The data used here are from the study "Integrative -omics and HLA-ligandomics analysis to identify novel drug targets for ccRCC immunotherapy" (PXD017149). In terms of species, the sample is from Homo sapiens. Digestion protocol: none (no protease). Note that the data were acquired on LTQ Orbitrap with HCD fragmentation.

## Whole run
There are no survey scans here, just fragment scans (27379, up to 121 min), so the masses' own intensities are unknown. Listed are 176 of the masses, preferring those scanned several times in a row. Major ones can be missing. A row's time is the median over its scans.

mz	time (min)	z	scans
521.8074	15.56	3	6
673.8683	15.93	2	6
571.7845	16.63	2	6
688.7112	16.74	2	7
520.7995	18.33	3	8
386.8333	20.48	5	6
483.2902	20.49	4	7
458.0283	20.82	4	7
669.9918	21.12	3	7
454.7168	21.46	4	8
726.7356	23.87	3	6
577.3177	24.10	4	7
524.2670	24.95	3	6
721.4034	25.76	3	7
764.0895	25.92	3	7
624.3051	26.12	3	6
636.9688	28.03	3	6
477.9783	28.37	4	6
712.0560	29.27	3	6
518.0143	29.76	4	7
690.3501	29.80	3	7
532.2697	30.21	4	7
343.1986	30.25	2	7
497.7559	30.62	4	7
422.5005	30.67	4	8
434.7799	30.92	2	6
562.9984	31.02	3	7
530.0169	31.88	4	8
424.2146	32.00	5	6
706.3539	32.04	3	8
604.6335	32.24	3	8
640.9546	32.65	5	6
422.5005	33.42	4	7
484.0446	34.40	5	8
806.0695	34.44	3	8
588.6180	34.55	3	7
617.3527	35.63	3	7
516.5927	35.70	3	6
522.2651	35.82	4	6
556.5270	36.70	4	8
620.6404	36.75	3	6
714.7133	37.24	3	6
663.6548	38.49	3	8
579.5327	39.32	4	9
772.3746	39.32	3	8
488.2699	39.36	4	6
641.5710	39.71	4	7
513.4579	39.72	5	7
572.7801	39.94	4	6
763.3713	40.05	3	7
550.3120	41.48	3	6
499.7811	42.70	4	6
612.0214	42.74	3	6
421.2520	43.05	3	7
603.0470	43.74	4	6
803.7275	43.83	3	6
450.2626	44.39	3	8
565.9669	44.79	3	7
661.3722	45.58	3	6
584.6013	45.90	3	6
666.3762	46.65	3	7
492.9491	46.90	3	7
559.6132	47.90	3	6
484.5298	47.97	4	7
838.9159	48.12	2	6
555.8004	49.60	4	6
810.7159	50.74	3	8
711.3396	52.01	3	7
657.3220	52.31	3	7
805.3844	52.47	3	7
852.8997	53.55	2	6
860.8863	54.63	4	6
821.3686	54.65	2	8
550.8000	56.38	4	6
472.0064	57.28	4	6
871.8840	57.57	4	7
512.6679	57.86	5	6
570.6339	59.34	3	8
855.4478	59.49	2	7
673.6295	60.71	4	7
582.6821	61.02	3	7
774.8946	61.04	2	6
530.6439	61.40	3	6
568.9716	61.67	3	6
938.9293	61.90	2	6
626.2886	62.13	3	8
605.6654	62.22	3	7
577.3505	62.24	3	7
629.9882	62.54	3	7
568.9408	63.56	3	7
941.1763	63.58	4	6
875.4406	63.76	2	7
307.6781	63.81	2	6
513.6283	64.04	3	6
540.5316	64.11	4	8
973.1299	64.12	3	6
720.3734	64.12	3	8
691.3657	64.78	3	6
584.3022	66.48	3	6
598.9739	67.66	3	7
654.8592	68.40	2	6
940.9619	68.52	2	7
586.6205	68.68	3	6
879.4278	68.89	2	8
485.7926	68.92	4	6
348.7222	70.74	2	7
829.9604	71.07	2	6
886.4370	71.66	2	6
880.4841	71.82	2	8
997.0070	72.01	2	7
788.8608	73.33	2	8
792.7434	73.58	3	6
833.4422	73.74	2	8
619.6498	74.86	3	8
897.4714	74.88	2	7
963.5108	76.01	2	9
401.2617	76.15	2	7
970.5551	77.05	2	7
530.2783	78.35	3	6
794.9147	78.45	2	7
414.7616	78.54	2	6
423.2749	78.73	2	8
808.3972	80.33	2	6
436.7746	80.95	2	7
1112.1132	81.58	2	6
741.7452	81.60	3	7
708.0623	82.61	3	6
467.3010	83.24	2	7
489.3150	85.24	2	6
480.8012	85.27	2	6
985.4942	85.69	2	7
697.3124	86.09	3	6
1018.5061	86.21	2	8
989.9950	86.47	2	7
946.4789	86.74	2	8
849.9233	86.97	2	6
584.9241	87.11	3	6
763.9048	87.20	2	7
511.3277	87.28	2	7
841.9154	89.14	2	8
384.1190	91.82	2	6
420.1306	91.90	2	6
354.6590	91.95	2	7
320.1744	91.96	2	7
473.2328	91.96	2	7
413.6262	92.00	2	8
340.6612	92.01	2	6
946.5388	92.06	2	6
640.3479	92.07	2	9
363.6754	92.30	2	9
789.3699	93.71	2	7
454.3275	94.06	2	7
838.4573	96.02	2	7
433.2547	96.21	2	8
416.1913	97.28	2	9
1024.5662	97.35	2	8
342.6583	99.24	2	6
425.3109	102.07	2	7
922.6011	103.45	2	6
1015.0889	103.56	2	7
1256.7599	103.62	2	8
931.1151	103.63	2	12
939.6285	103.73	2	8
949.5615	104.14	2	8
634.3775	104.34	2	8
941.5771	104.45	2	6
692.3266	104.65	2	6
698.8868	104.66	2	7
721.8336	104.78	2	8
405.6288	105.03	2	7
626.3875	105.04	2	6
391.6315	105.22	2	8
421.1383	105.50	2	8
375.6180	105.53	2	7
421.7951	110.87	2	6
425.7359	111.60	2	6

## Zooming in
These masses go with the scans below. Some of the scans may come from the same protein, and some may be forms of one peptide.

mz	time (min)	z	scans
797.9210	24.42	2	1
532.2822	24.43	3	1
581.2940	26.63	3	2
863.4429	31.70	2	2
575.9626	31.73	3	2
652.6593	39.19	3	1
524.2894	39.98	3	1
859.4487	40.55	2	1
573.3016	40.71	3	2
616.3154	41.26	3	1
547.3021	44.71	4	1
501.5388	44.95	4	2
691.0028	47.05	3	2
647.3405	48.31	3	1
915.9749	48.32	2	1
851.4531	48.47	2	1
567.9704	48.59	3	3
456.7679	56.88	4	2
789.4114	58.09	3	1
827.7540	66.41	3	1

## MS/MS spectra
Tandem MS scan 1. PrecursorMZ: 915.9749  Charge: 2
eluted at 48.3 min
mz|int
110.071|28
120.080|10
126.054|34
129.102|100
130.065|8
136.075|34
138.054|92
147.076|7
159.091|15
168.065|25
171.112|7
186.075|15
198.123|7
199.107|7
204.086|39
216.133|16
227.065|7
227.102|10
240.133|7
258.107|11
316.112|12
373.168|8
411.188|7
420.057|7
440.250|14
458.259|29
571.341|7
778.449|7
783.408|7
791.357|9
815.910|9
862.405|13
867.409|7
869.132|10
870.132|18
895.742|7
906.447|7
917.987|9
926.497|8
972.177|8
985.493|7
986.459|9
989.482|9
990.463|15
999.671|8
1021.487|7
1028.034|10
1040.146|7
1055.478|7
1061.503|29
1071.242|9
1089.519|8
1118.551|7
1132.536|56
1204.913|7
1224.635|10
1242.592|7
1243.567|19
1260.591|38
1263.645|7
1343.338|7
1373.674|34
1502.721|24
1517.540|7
Sequences that fit:
- LSKELQAAQARLGADME (99%)
Source protein: Apolipoprotein E (APOE, P02649)
Fragment ions:
* 862.405 = y8
* 990.463 = y9
* 1061.503 = y10
* 1132.536 = y11
* 1260.591 = y12
* 1373.674 = y13
* 1502.721 = y14
* 815.910 = y15^2+
* 458.259 = b4
* 571.341 = b5
* 1242.592 = y12-H2O
* 1243.567 = y12-NH3
* 440.250 = b4-H2O

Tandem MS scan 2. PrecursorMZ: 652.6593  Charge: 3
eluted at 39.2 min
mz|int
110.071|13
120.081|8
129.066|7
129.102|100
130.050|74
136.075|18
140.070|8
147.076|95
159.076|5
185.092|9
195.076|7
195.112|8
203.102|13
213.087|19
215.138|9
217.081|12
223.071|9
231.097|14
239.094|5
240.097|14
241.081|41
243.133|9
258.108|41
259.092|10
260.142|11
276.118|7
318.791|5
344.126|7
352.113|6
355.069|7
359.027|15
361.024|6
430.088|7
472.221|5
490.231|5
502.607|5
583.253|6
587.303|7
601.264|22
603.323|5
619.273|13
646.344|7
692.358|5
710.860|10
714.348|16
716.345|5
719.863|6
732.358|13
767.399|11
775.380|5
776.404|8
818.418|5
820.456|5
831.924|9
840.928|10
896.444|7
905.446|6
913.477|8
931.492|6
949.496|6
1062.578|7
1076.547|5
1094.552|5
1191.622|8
Sequences that fit:
- ETMKELKAYKSELEEQ (99%)
Source protein: Apolipoprotein E (APOE, P02649)
Fragment ions:
* 147.076 = y1
* 276.118 = y2
* 231.097 = b2
* 490.231 = b4
* 619.273 = b5
* 732.358 = b6
* 931.492 = b8
* 1094.552 = b9
* 719.863 = b12^2+
* 776.404 = b13^2+
* 840.928 = b14^2+
* 905.446 = b15^2+
* 129.066 = y1-H2O
* 130.050 = y1-NH3
* 258.108 = y2-H2O
* 259.092 = y2-NH3
* 213.087 = b2-H2O
* 344.126 = b3-H2O
* 472.221 = b4-H2O
* 601.264 = b5-H2O
* 714.348 = b6-H2O
* 913.477 = b8-H2O
* 1076.547 = b9-H2O
* 710.860 = b12-H2O^2+
* 767.399 = b13-H2O^2+
* 831.924 = b14-H2O^2+
* 896.444 = b15-H2O^2+
* 203.102 = a2
* 215.138 = int EL-CO
* 217.081 = int SE
* 243.133 = int EL
* 260.142 = int MK
* 136.075 = immonium Y

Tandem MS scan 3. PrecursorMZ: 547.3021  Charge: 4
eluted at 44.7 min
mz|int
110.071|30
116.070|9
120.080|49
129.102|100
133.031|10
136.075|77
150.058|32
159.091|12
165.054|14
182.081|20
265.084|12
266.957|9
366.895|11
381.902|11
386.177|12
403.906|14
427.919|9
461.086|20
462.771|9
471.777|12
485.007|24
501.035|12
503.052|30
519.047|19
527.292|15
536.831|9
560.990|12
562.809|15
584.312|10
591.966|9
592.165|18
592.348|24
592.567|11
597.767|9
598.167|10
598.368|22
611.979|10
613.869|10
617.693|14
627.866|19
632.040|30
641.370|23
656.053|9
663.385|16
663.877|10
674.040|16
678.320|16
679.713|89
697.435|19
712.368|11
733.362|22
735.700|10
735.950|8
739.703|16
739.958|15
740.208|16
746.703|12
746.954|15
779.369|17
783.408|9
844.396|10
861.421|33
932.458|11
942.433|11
Sequences that fit:
- TRARLSKELQAAQARLGADM (99%)
Source protein: Apolipoprotein E (APOE, P02649)
Fragment ions:
* 150.058 = y1
* 265.084 = y2
* 733.362 = y7
* 861.421 = y8
* 932.458 = y9
* 471.777 = b8^2+
* 592.348 = b10^2+
* 627.866 = b11^2+
* 663.385 = b12^2+
* 560.990 = b15^3+
* 617.693 = b17^3+
* 641.370 = b18^3+
* 679.713 = b19^3+
* 844.396 = y8-NH3
* 462.771 = b8-H2O^2+

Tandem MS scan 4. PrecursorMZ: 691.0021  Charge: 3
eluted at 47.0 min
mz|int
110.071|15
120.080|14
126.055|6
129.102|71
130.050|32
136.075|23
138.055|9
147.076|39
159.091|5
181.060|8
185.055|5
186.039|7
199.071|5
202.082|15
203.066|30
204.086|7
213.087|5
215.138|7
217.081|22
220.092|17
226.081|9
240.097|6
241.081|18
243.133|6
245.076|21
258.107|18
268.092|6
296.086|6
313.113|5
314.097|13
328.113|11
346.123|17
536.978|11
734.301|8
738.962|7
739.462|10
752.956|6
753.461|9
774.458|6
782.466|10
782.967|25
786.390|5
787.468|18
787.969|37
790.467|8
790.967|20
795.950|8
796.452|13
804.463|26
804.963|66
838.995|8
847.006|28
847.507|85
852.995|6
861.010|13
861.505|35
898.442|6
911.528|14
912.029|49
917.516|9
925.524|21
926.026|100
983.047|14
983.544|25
Against scan 2, this peptide measures about 115.03 Da heavier. Shared peaks include that scan's y1. Shifted by that mass, divided by the ion's charge: that scan's b2 to 346.123 (b3 here), b5 to 734.301 (b6 here), b14^2+ to 898.442 (b15^2+ here).
Sequences that fit:
- DETMKELKAYKSELEEQ (90%)
Source protein: Apolipoprotein E (APOE, P02649)
Fragment ions:
* 147.076 = y1
* 245.076 = b2
* 346.123 = b3
* 734.301 = b6
* 898.442 = b15^2+
* 130.050 = y1-NH3
* 258.107 = y2-H2O
* 328.113 = b3-H2O
* 217.081 = a2
* 136.075 = immonium Y

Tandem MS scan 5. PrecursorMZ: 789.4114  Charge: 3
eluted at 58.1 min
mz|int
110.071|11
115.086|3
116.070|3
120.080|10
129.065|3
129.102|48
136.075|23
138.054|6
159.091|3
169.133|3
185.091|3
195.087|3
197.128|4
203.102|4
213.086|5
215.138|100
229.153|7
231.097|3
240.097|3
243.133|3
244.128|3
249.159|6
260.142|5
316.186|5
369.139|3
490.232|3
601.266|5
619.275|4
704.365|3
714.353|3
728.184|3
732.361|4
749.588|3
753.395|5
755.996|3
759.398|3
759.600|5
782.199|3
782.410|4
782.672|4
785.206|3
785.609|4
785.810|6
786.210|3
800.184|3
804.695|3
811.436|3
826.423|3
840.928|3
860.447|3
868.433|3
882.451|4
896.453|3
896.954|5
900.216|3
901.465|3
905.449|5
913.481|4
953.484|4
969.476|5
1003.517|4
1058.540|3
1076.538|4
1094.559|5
Relative to scan 2, the neutral mass is about 410.26 Da heavier. Shared peaks include that scan's b2, b4, b5, b6, b9, b14^2+ and b15^2+.
Sequences that fit:
- ETMKELKAYKSELEEQLTPV (99%)
Source protein: Apolipoprotein E (APOE, P02649)
Fragment ions:
* 215.138 = y2
* 316.186 = y3
* 231.097 = b2
* 490.232 = b4
* 619.275 = b5
* 732.361 = b6
* 860.447 = b7
* 1094.559 = b9
* 840.928 = b14^2+
* 905.449 = b15^2+
* 969.476 = b16^2+
* 1076.538 = b18^2+
* 197.128 = y2-H2O
* 213.086 = b2-H2O
* 601.266 = b5-H2O
* 714.353 = b6-H2O
* 913.481 = b8-H2O
* 896.453 = b15-H2O^2+
* 203.102 = a2
* 704.365 = a6
* 243.133 = int EL
* 260.142 = int MK
* 136.075 = immonium Y
* 896.954 = b15-H2O^2+ 13C

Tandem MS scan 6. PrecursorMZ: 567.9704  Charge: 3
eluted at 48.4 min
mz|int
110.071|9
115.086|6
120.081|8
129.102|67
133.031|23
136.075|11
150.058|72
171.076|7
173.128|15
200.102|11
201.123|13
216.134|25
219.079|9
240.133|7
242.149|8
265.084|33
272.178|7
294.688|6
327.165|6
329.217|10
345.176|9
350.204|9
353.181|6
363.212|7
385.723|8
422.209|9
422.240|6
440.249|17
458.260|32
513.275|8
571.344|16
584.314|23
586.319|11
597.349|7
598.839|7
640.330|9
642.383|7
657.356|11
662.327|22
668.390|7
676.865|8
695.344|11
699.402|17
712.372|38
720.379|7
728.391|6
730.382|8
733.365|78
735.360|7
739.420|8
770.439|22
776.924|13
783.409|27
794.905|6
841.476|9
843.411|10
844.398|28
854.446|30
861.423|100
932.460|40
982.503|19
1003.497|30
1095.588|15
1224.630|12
Compared with scan 1, the neutral mass is about 129.05 Da lighter. The peaks in common include scan 1's b4 and b5. Shifted by that mass: scan 1's y8 to 733.365 (y7 here), y9 to 861.423 (y8 here), y10 to 932.460 (y9 here), y11 to 1003.497 (y10 here).
Sequences that fit:
- LSKELQAAQARLGADM (99%)
Source protein: Apolipoprotein E (APOE, P02649)
Fragment ions:
* 150.058 = y1
* 265.084 = y2
* 662.327 = y6
* 733.365 = y7
* 861.423 = y8
* 932.460 = y9
* 1003.497 = y10
* 794.905 = y15^2+
* 201.123 = b2
* 329.217 = b3
* 458.260 = b4
* 571.344 = b5
* 699.402 = b6
* 350.204 = b6^2+
* 770.439 = b7
* 385.723 = b7^2+
* 841.476 = b8
* 598.839 = b11^2+
* 776.924 = b15^2+
* 843.411 = y8-H2O
* 844.398 = y8-NH3
* 422.209 = y8-H2O^2+
* 440.249 = b4-H2O
* 173.128 = a2
* 200.102 = int QA
* 216.134 = int SK
* 242.149 = int LQ
* 327.165 = int SKE-H2O
* 345.176 = int SKE

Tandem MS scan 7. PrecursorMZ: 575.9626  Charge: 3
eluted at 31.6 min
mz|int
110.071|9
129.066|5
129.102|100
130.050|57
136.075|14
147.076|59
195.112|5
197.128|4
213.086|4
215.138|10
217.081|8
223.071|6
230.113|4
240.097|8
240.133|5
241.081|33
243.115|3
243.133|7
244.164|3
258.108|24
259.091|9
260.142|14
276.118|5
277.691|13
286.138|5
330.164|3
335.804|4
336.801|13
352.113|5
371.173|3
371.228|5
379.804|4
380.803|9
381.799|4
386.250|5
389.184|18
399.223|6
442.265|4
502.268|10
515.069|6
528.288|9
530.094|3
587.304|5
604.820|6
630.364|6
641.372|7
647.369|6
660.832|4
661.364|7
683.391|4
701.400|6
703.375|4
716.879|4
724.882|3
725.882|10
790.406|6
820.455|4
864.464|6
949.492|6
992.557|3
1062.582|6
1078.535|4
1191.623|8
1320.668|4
Compared with scan 2, the neutral mass is about 230.09 Da lighter. Shared peaks include that scan's y1 and y2. Moved by the same mass: that scan's b4 to 260.142 (b2 here), b5 to 389.184 (b3 here), b6 to 502.268 (b4 here), b8 to 701.400 (b6 here), b9 to 864.464 (b7 here).
Sequences that fit:
- MKELKAYKSELEEQ (99%)
Source protein: Apolipoprotein E (APOE, P02649)
Fragment ions:
* 147.076 = y1
* 276.118 = y2
* 260.142 = b2
* 389.184 = b3
* 502.268 = b4
* 630.364 = b5
* 701.400 = b6
* 864.464 = b7
* 992.557 = b8
* 604.820 = b10^2+
* 661.364 = b11^2+
* 725.882 = b12^2+
* 790.406 = b13^2+
* 129.066 = y1-H2O
* 130.050 = y1-NH3
* 258.108 = y2-H2O
* 259.091 = y2-NH3
* 1320.668 = y11-NH3
* 660.832 = y11-NH3^2+
* 243.115 = b2-NH3
* 371.173 = b3-H2O
* 683.391 = b6-H2O
* 716.879 = b12-H2O^2+
* 215.138 = int EL-CO
* 217.081 = int SE
* 243.133 = int EL
* 330.164 = int SEL
* 371.228 = int KEL
* 442.265 = int ELKA
* 136.075 = immonium Y

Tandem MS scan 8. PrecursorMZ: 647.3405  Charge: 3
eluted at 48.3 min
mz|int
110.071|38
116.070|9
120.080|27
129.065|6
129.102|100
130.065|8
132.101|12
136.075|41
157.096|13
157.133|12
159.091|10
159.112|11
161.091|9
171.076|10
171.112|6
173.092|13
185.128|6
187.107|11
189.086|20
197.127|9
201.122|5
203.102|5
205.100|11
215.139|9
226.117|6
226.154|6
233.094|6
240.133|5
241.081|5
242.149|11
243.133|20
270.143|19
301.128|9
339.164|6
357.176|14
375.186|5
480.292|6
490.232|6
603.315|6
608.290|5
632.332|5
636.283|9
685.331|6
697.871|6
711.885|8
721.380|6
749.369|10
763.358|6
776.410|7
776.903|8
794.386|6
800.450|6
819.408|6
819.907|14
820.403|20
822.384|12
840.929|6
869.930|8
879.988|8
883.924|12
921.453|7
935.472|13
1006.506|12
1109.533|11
Sequences that fit:
- TMKELKAYKSELEEQL (90%)
Source protein: Apolipoprotein E (APOE, P02649)
Fragment ions:
* 132.101 = y1
* 233.094 = b2
* 490.232 = b4
* 603.315 = b5
* 711.885 = b12^2+
* 776.410 = b13^2+
* 840.929 = b14^2+
* 242.149 = y2-H2O
* 243.133 = y2-NH3
* 205.100 = a2
* 136.075 = immonium Y

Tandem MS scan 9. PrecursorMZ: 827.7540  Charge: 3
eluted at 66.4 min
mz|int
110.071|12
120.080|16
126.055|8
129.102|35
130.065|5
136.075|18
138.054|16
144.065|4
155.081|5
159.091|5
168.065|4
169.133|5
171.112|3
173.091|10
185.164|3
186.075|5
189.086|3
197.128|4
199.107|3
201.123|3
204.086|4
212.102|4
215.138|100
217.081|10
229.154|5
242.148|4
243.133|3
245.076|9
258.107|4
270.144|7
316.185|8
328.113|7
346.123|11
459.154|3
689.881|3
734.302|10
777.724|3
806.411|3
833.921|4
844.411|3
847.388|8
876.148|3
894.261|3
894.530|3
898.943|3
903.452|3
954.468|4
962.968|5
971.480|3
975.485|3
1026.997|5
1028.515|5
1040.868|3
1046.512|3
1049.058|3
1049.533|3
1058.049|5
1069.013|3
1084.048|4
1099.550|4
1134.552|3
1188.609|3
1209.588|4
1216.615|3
Against scan 5, the neutral mass is about 115.03 Da heavier. Recurring here: that scan's y2 and y3. Moved by the same mass: that scan's b2 to 346.123 (b3 here), b5 to 734.302 (b6 here), b6 to 847.388 (b7 here), b7 to 975.485 (b8 here), b9 to 1209.588 (b10 here).
Sequences that fit:
- DETMKELKAYKSELEEQLTPV (99%)
Source protein: Apolipoprotein E (APOE, P02649)
Fragment ions:
* 215.138 = y2
* 316.185 = y3
* 245.076 = b2
* 346.123 = b3
* 734.302 = b6
* 847.388 = b7
* 975.485 = b8
* 1046.512 = b9
* 1209.588 = b10
* 833.921 = b14^2+
* 962.968 = b16^2+
* 1026.997 = b17^2+
* 197.128 = y2-H2O
* 328.113 = b3-H2O
* 459.154 = b4-H2O
* 1028.515 = b9-H2O
* 954.468 = b16-NH3^2+
* 217.081 = a2
* 171.112 = int TP-CO
* 199.107 = int TP
* 242.148 = int QL
* 243.133 = int EL
* 258.107 = int EQ
* 136.075 = immonium Y

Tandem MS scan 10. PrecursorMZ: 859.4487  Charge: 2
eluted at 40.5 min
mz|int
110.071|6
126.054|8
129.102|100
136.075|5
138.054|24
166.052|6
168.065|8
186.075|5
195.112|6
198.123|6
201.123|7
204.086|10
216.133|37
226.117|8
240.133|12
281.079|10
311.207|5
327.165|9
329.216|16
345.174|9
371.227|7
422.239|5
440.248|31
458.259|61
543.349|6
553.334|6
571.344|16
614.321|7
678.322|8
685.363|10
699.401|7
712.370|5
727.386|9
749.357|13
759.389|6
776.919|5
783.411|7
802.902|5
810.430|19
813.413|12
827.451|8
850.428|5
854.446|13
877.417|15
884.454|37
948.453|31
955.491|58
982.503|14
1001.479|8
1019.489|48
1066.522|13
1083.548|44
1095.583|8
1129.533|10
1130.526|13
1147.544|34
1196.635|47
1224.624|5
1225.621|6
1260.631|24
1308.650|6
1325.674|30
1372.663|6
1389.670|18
Against scan 6, this peptide measures about 15.99 Da heavier. Shared peaks include scan 6's b2, b3, b4, b5, b6 and b15^2+. Shifted by that mass: scan 6's y1 to 166.052, y2 to 281.079, y6 to 678.322, y7 to 749.357, y8 to 877.417.
Sequences that fit:
- LSKELQAAQARLGADM[Oxidation] (99%)
Source protein: Apolipoprotein E (APOE, P02649)
Fragment ions:
* 166.052 = y1
* 281.079 = y2
* 678.322 = y6
* 749.357 = y7
* 877.417 = y8
* 948.453 = y9
* 1019.489 = y10
* 1147.544 = y11
* 1260.631 = y12
* 1389.670 = y13
* 759.389 = y14^2+
* 802.902 = y15^2+
* 201.123 = b2
* 329.216 = b3
* 458.259 = b4
* 571.344 = b5
* 699.401 = b6
* 776.919 = b15^2+
* 614.321 = y6-CH4SO
* 685.363 = y7-CH4SO
* 813.413 = y8-CH4SO
* 884.454 = y9-CH4SO
* 955.491 = y10-CH4SO
* 1001.479 = y10-H2O
* 1083.548 = y11-CH4SO
* 1129.533 = y11-H2O
* 1130.526 = y11-NH3
* 1196.635 = y12-CH4SO
* 1325.674 = y13-CH4SO
* 727.386 = y14-CH4SO^2+
* 311.207 = b3-H2O
* 440.248 = b4-H2O
* 553.334 = b5-H2O
* 543.349 = a5
* 827.451 = parent-CH4SO^2+
* 327.165 = int SKE-H2O
* 345.174 = int SKE
* 371.227 = int KEL

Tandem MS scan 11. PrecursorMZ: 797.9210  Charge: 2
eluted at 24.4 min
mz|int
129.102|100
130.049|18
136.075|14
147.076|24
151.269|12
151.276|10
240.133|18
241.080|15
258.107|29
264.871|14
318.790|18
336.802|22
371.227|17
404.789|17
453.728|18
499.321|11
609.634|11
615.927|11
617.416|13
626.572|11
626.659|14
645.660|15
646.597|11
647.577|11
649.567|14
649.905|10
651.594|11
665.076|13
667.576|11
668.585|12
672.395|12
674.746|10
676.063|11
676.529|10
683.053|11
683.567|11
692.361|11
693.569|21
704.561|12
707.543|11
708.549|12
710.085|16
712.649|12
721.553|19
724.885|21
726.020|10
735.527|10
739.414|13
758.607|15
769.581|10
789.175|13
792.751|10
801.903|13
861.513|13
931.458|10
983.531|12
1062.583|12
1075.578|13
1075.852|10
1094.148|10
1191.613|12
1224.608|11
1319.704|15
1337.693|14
Compared with scan 7, this peptide measures about 131.04 Da lighter. Shared peaks include that scan's y1. Shifted by that mass, divided by the ion's charge: that scan's b4 to 371.227 (b3 here), b5 to 499.321 (b4 here), b8 to 861.513 (b7 here), b13^2+ to 724.885 (b12^2+ here).
Sequences that fit:
- KELKAYKSELEEQ (99%)
Source protein: Apolipoprotein E (APOE, P02649)
Fragment ions:
* 147.076 = y1
* 1224.608 = y10
* 1337.693 = y11
* 371.227 = b3
* 499.321 = b4
* 861.513 = b7
* 1319.704 = b11
* 724.885 = b12^2+
* 130.049 = y1-NH3
* 258.107 = y2-H2O
* 240.133 = b2-H2O
* 136.075 = immonium Y

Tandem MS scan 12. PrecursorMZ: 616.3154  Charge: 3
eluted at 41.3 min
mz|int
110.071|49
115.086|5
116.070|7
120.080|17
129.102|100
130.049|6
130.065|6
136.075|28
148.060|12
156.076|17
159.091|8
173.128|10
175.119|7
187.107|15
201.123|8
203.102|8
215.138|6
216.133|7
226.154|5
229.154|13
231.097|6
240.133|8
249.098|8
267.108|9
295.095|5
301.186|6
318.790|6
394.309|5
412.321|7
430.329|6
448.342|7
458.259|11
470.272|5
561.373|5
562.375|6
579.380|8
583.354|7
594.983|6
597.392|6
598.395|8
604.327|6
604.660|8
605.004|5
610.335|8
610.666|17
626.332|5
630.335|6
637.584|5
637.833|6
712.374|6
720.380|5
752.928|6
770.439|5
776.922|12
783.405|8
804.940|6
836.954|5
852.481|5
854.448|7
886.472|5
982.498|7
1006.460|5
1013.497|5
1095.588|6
Against scan 10, this peptide measures about 129.04 Da heavier. Recurring here: that scan's b2, b4 and b15^2+. Shifted by that mass: scan 10's y1 to 295.095 (y2 here), y8 to 1006.460 (y9 here).
Sequences that fit:
- LSKELQAAQARLGADM[Oxidation]E (90%)
Source protein: Apolipoprotein E (APOE, P02649)
Fragment ions:
* 148.060 = y1
* 295.095 = y2
* 1006.460 = y9
* 201.123 = b2
* 458.259 = b4
* 770.439 = b7
* 776.922 = b15^2+
* 130.049 = y1-H2O
* 231.097 = y2-CH4SO
* 1013.497 = y10-CH4SO
* 173.128 = a2
* 594.983 = parent-CH4SO^3+

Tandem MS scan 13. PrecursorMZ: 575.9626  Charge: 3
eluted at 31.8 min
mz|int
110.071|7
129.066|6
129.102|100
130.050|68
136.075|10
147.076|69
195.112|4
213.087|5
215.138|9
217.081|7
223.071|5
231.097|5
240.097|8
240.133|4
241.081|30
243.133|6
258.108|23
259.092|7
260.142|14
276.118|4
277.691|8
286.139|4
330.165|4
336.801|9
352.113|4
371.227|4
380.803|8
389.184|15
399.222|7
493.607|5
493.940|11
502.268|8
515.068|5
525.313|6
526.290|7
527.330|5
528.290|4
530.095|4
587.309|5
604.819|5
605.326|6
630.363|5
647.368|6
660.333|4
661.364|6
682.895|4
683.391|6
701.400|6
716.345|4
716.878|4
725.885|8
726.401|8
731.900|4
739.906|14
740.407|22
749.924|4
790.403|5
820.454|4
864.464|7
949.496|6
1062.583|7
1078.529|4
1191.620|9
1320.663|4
The same precursor as scan 7 and at about the same time. Shared peaks include scan 7's b6, b7, b10^2+, b11^2+, b12^2+, b13^2+, y1 and y2.
Sequences that fit:
- MKELKAYKSELEEQ (99%)
Source protein: Apolipoprotein E (APOE, P02649)
Fragment ions:
* 147.076 = y1
* 276.118 = y2
* 260.142 = b2
* 389.184 = b3
* 502.268 = b4
* 630.363 = b5
* 701.400 = b6
* 864.464 = b7
* 604.819 = b10^2+
* 661.364 = b11^2+
* 725.885 = b12^2+
* 790.403 = b13^2+
* 129.066 = y1-H2O
* 130.050 = y1-NH3
* 258.108 = y2-H2O
* 259.092 = y2-NH3
* 1320.663 = y11-NH3
* 683.391 = b6-H2O
* 716.878 = b12-H2O^2+
* 215.138 = int EL-CO
* 217.081 = int SE
* 243.133 = int EL
* 330.165 = int SEL
* 371.227 = int KEL
* 136.075 = immonium Y
* 605.326 = b10^2+ 13C

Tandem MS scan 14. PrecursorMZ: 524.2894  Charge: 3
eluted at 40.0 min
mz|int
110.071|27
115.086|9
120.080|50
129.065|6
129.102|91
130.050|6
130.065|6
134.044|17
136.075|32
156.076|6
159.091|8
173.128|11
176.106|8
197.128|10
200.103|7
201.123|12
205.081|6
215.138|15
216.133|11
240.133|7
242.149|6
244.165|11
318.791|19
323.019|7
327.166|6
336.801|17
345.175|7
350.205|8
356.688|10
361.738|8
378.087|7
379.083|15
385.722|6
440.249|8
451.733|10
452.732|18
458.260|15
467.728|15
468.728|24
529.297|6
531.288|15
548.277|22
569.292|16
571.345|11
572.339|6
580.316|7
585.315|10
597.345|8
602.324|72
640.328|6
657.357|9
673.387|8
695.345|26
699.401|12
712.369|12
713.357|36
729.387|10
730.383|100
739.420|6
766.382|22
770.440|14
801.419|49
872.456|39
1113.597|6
Compared with scan 6, this peptide measures about 131.04 Da lighter. Shared peaks include that scan's b2, b4, b5, b6, b6^2+, b7 and b7^2+. Shifted by that mass: that scan's y2 to 134.044 (y1 here), y6 to 531.288 (y5 here), y7 to 602.324 (y6 here), y8 to 730.383 (y7 here), y9 to 801.419 (y8 here).
Sequences that fit:
- LSKELQAAQARLGAD (99%)
Source protein: Apolipoprotein E (APOE, P02649)
Fragment ions:
* 134.044 = y1
* 205.081 = y2
* 531.288 = y5
* 602.324 = y6
* 730.383 = y7
* 801.419 = y8
* 872.456 = y9
* 1113.597 = y11
* 729.387 = y14^2+
* 201.123 = b2
* 458.260 = b4
* 571.345 = b5
* 699.401 = b6
* 350.205 = b6^2+
* 770.440 = b7
* 385.722 = b7^2+
* 712.369 = y7-H2O
* 713.357 = y7-NH3
* 356.688 = y7-H2O^2+
* 440.249 = b4-H2O
* 173.128 = a2
* 129.065 = int GA
* 200.103 = int QA
* 216.133 = int SK
* 242.149 = int LQ
* 327.166 = int SKE-H2O
* 345.175 = int SKE

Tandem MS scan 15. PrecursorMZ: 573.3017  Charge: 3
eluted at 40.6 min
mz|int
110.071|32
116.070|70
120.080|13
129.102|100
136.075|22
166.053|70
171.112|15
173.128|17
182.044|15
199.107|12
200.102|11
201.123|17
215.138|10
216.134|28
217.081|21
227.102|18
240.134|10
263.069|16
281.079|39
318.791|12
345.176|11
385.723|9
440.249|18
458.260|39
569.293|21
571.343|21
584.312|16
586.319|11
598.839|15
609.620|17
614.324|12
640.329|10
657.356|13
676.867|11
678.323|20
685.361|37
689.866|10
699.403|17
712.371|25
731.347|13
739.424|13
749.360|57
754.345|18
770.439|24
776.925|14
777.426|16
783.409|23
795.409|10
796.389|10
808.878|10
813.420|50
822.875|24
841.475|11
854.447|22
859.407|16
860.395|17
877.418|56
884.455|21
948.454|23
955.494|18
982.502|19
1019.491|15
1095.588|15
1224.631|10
The same neutral mass as scan 10, at another charge and at about the same time. Shared peaks include that scan's b15^2+, y1, y2, y6, y7, y8, y9 and y10.
Sequences that fit:
- LSKELQAAQARLGADM[Oxidation] (99%)
Source protein: Apolipoprotein E (APOE, P02649)
Fragment ions:
* 166.053 = y1
* 281.079 = y2
* 678.323 = y6
* 749.360 = y7
* 877.418 = y8
* 948.454 = y9
* 1019.491 = y10
* 201.123 = b2
* 458.260 = b4
* 571.343 = b5
* 699.403 = b6
* 770.439 = b7
* 385.723 = b7^2+
* 841.475 = b8
* 598.839 = b11^2+
* 776.925 = b15^2+
* 217.081 = y2-CH4SO
* 263.069 = y2-H2O
* 614.324 = y6-CH4SO
* 685.361 = y7-CH4SO
* 731.347 = y7-H2O
* 813.420 = y8-CH4SO
* 859.407 = y8-H2O
* 860.395 = y8-NH3
* 884.455 = y9-CH4SO
* 955.494 = y10-CH4SO
* 440.249 = b4-H2O
* 173.128 = a2
* 345.176 = int SKE
* 777.426 = b15^2+ 13C

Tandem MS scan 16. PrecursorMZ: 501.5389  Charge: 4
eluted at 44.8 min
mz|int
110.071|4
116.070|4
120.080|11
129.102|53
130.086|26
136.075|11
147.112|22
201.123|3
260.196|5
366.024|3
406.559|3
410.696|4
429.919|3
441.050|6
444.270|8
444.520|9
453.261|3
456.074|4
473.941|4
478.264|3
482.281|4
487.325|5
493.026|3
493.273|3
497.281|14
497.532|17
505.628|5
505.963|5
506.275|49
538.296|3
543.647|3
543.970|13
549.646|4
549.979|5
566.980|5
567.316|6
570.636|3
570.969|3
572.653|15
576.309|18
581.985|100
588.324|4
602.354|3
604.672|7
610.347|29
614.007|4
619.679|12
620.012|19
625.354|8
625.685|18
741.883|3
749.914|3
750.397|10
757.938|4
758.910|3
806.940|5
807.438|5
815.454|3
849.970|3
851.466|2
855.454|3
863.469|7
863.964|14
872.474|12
Sequences that fit:
- NDRMFRIKRALDLNLK (90%)
Source protein: Cytochrome b-c1 complex subunit 7 (UQCRB, P14927)
Fragment ions:
* 147.112 = y1
* 260.196 = y2
* 487.325 = y4
* 602.354 = y5
* 444.270 = y14^4+
* 410.696 = b6^2+
* 406.559 = b9^3+
* 758.910 = b12^2+
* 506.275 = b12^3+
* 815.454 = b13^2+
* 543.970 = b13^3+
* 872.474 = b14^2+
* 581.985 = b14^3+
* 619.679 = b15^3+
* 129.102 = y1-H2O
* 130.086 = y1-NH3
* 750.397 = b12-NH3^2+
* 806.940 = b13-NH3^2+
* 863.469 = b14-H2O^2+
* 863.964 = b14-NH3^2+
* 497.281 = parent-NH3^4+
* 120.080 = immonium F
* 444.520 = y14^4+ 13C
* 497.532 = parent-NH3^4+ 13C
* 620.012 = b15^3+ 13C
* 807.438 = b13-NH3^2+ 13C

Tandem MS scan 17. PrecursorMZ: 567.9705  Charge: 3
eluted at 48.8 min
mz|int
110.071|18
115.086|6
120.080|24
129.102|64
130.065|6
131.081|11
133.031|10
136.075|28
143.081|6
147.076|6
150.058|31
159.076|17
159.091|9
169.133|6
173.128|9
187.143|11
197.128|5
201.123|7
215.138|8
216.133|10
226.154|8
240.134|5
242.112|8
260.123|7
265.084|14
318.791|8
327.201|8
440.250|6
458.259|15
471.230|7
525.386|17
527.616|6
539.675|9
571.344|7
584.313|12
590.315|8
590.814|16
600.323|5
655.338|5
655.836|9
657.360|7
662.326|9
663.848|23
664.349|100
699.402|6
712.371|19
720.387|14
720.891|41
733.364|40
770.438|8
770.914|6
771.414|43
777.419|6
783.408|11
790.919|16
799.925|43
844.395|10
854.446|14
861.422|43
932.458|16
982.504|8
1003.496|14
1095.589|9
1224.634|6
The same precursor as scan 6 and at about the same time. The peaks in common include that scan's b7, y1, y2, y6, y7, y8, y9 and y10.
Sequences that fit:
- LSKELQAAQARLGADM (99%)
Source protein: Apolipoprotein E (APOE, P02649)
Fragment ions:
* 150.058 = y1
* 265.084 = y2
* 662.326 = y6
* 733.364 = y7
* 861.422 = y8
* 932.458 = y9
* 1003.496 = y10
* 201.123 = b2
* 458.259 = b4
* 571.344 = b5
* 699.402 = b6
* 770.438 = b7
* 844.395 = y8-NH3
* 440.250 = b4-H2O
* 173.128 = a2

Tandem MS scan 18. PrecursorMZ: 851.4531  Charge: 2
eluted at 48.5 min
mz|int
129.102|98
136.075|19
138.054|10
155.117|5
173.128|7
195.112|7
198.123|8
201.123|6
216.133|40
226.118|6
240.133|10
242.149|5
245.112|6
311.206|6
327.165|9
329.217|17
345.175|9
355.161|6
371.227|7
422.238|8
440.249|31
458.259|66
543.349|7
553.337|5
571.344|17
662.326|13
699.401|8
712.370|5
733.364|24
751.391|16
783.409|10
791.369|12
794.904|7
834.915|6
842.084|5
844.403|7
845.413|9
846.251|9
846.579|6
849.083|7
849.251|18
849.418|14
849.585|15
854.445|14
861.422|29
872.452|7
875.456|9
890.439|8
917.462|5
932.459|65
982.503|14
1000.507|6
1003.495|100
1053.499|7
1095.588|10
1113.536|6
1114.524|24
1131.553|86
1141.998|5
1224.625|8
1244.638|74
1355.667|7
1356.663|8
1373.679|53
Same neutral mass as scan 17, at another charge and at about the same time. The peaks in common include scan 17's b4, b5, b6, y6, y7, y8, y9 and y10.
Sequences that fit:
- LSKELQAAQARLGADM (99%)
Source protein: Apolipoprotein E (APOE, P02649)
Fragment ions:
* 662.326 = y6
* 733.364 = y7
* 861.422 = y8
* 932.459 = y9
* 1003.495 = y10
* 1131.553 = y11
* 1244.638 = y12
* 1373.679 = y13
* 751.391 = y14^2+
* 794.904 = y15^2+
* 201.123 = b2
* 329.217 = b3
* 458.259 = b4
* 571.344 = b5
* 699.401 = b6
* 844.403 = y8-NH3
* 1113.536 = y11-H2O
* 1114.524 = y11-NH3
* 1355.667 = y13-H2O
* 1356.663 = y13-NH3
* 311.206 = b3-H2O
* 440.249 = b4-H2O
* 553.337 = b5-H2O
* 173.128 = a2
* 543.349 = a5
* 198.123 = int SK-H2O
* 216.133 = int SK
* 242.149 = int LQ
* 327.165 = int SKE-H2O
* 345.175 = int SKE
* 371.227 = int KEL

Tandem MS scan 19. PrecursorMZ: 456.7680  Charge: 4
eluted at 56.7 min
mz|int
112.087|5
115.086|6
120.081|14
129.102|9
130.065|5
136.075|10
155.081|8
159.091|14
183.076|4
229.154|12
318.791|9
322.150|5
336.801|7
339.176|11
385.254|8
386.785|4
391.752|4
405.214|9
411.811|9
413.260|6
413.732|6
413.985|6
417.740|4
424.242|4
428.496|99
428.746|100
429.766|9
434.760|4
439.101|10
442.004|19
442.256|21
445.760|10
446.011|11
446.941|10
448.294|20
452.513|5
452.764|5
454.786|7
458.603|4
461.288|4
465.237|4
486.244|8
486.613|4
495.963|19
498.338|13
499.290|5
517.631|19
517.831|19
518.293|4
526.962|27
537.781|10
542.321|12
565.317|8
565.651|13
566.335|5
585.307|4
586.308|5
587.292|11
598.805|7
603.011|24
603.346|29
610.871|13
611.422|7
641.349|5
Sequences that fit:
- [Gln->pyro-Glu]-QARFTWRGARLLRPL (99%)
Source protein: Phospholipid phosphatase 3 (PLPP3, O14495)
Fragment ions:
* 229.154 = y2
* 385.254 = y3
* 498.338 = y4
* 611.422 = y5
* 448.294 = y8^2+
* 413.260 = y10^3+
* 446.941 = y11^3+
* 495.963 = y12^3+
* 183.076 = b2
* 339.176 = b3
* 486.244 = b4
* 587.292 = b5
* 465.237 = b7^2+
* 405.214 = b10^3+
* 517.831 = y9-NH3^2+
* 610.871 = y10-NH3^2+
* 322.150 = b3-NH3
* 598.805 = b10-NH3^2+
* 155.081 = a2
* 452.513 = parent-NH3^4+
* 112.087 = immonium R-NH3
* 120.081 = immonium F
* 159.091 = immonium W
* 452.764 = parent-NH3^4+ 13C

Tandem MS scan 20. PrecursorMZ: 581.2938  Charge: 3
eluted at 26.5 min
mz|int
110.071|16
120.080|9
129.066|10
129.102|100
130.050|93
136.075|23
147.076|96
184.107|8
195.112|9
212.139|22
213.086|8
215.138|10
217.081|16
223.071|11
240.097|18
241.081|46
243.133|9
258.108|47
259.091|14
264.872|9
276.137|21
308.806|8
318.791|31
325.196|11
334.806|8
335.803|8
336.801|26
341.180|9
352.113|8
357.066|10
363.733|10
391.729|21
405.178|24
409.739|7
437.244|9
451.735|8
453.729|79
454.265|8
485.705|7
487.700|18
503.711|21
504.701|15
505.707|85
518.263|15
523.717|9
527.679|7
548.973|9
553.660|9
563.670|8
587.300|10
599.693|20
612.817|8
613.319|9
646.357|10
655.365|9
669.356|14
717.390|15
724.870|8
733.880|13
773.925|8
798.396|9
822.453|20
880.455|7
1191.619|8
Relative to scan 7, this peptide measures about 15.99 Da heavier. Recurring here: scan 7's y1. Shifted by that mass: that scan's b2 to 276.137, b3 to 405.178, b4 to 518.263, b5 to 646.357, b6 to 717.390.
Sequences that fit:
- M[Oxidation]KELKAYKSELEEQ (99%)
Source protein: Apolipoprotein E (APOE, P02649)
Fragment ions:
* 147.076 = y1
* 276.137 = b2
* 405.178 = b3
* 518.263 = b4
* 646.357 = b5
* 717.390 = b6
* 880.455 = b7
* 612.817 = b10^2+
* 669.356 = b11^2+
* 733.880 = b12^2+
* 798.396 = b13^2+
* 129.066 = y1-H2O
* 130.050 = y1-NH3
* 258.108 = y2-H2O
* 259.091 = y2-NH3
* 212.139 = b2-CH4SO
* 341.180 = b3-CH4SO
* 454.265 = b4-CH4SO
* 724.870 = b12-H2O^2+
* 136.075 = immonium Y
* 613.319 = b10^2+ 13C

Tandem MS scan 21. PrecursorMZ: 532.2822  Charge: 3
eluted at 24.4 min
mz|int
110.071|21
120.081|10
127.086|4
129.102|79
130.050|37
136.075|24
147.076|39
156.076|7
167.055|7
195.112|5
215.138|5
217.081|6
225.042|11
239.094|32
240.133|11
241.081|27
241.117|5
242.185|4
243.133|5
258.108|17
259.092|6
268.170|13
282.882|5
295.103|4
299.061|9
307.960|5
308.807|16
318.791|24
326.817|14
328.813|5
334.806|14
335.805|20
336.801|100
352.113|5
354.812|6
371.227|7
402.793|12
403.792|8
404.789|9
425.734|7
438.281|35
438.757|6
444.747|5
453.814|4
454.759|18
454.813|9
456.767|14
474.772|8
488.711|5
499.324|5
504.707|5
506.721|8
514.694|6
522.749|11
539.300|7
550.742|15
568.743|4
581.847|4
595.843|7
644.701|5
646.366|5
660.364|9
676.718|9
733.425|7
The same neutral mass as scan 11, in a different charge state and at about the same time. Recurring here: scan 11's b3, b4 and y1.
Sequences that fit:
- KELKAYKSELEEQ (99%)
Source protein: Apolipoprotein E (APOE, P02649)
Fragment ions:
* 147.076 = y1
* 371.227 = b3
* 499.324 = b4
* 733.425 = b6
* 539.300 = b9^2+
* 595.843 = b10^2+
* 660.364 = b11^2+
* 130.050 = y1-NH3
* 258.108 = y2-H2O
* 259.092 = y2-NH3
* 240.133 = b2-H2O
* 241.117 = b2-NH3
* 136.075 = immonium Y

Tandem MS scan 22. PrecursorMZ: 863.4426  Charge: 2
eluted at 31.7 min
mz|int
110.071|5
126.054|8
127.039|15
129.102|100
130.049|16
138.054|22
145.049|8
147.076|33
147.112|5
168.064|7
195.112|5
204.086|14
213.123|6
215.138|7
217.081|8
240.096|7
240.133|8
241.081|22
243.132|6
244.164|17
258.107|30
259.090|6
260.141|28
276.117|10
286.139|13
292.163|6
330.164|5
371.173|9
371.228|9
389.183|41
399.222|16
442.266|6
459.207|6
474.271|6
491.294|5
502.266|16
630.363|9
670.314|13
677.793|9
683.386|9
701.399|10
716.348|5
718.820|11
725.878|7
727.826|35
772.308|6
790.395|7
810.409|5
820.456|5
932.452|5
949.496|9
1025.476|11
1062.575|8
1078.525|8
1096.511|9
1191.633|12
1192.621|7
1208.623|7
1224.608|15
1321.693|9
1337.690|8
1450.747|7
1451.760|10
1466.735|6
The same neutral mass as scan 7, in a different charge state and at about the same time. The peaks in common include that scan's b3, b4, b5, b6, b12^2+, b13^2+, y1 and y2.
Sequences that fit:
- MKELKAYKSELEEQ (99%)
Source protein: Apolipoprotein E (APOE, P02649)
Fragment ions:
* 147.076 = y1
* 276.117 = y2
* 1025.476 = y8
* 1096.511 = y9
* 1224.608 = y10
* 1337.690 = y11
* 1466.735 = y12
* 260.141 = b2
* 389.183 = b3
* 502.266 = b4
* 630.363 = b5
* 701.399 = b6
* 1208.623 = b10
* 1450.747 = b12
* 725.878 = b12^2+
* 790.395 = b13^2+
* 130.049 = y1-NH3
* 258.107 = y2-H2O
* 259.090 = y2-NH3
* 371.173 = b3-H2O
* 683.386 = b6-H2O
* 474.271 = a4
* 215.138 = int EL-CO
* 217.081 = int SE
* 243.132 = int EL
* 292.163 = int YK
* 330.164 = int SEL
* 371.228 = int KEL
* 442.266 = int ELKA
* 459.207 = int SELE
* 491.294 = int KAYK
* 1451.760 = b12 13C

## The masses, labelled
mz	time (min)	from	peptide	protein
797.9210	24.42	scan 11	KELKAYKSELEEQ	APOE
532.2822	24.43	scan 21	KELKAYKSELEEQ	APOE
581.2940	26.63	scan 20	M[Oxidation]KELKAYKSELEEQ	APOE
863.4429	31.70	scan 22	MKELKAYKSELEEQ	APOE
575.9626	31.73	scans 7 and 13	MKELKAYKSELEEQ	APOE
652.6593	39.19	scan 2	ETMKELKAYKSELEEQ	APOE
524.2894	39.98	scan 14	LSKELQAAQARLGAD	APOE
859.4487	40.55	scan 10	LSKELQAAQARLGADM[Oxidation]	APOE
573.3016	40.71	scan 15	LSKELQAAQARLGADM[Oxidation]	APOE
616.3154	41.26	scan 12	LSKELQAAQARLGADM[Oxidation]E	APOE
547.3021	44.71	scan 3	TRARLSKELQAAQARLGADM	APOE
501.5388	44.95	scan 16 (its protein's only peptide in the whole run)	NDRMFRIKRALDLNLK	UQCRB (rests on one peptide)
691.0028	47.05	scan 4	DETMKELKAYKSELEEQ	APOE
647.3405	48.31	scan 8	TMKELKAYKSELEEQL	APOE
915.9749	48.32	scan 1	LSKELQAAQARLGADME	APOE
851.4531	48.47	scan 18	LSKELQAAQARLGADM	APOE
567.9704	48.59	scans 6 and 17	LSKELQAAQARLGADM	APOE
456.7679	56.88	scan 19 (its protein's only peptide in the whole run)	[Gln->pyro-Glu]-QARFTWRGARLLRPL	PLPP3 (rests on one peptide)
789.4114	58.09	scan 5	ETMKELKAYKSELEEQLTPV	APOE
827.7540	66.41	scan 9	DETMKELKAYKSELEEQLTPV	APOE

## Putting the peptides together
- Scans 1, 2, 3, 4, 5, 6, 7, 8, 9, 10, 11, 12, 13, 14, 15, 17, 18, 20, 21 and 22: 11 peptides of Apolipoprotein E (APOE, P02649). These scans cover residues 83-103 and 107-127 of its 317 residues.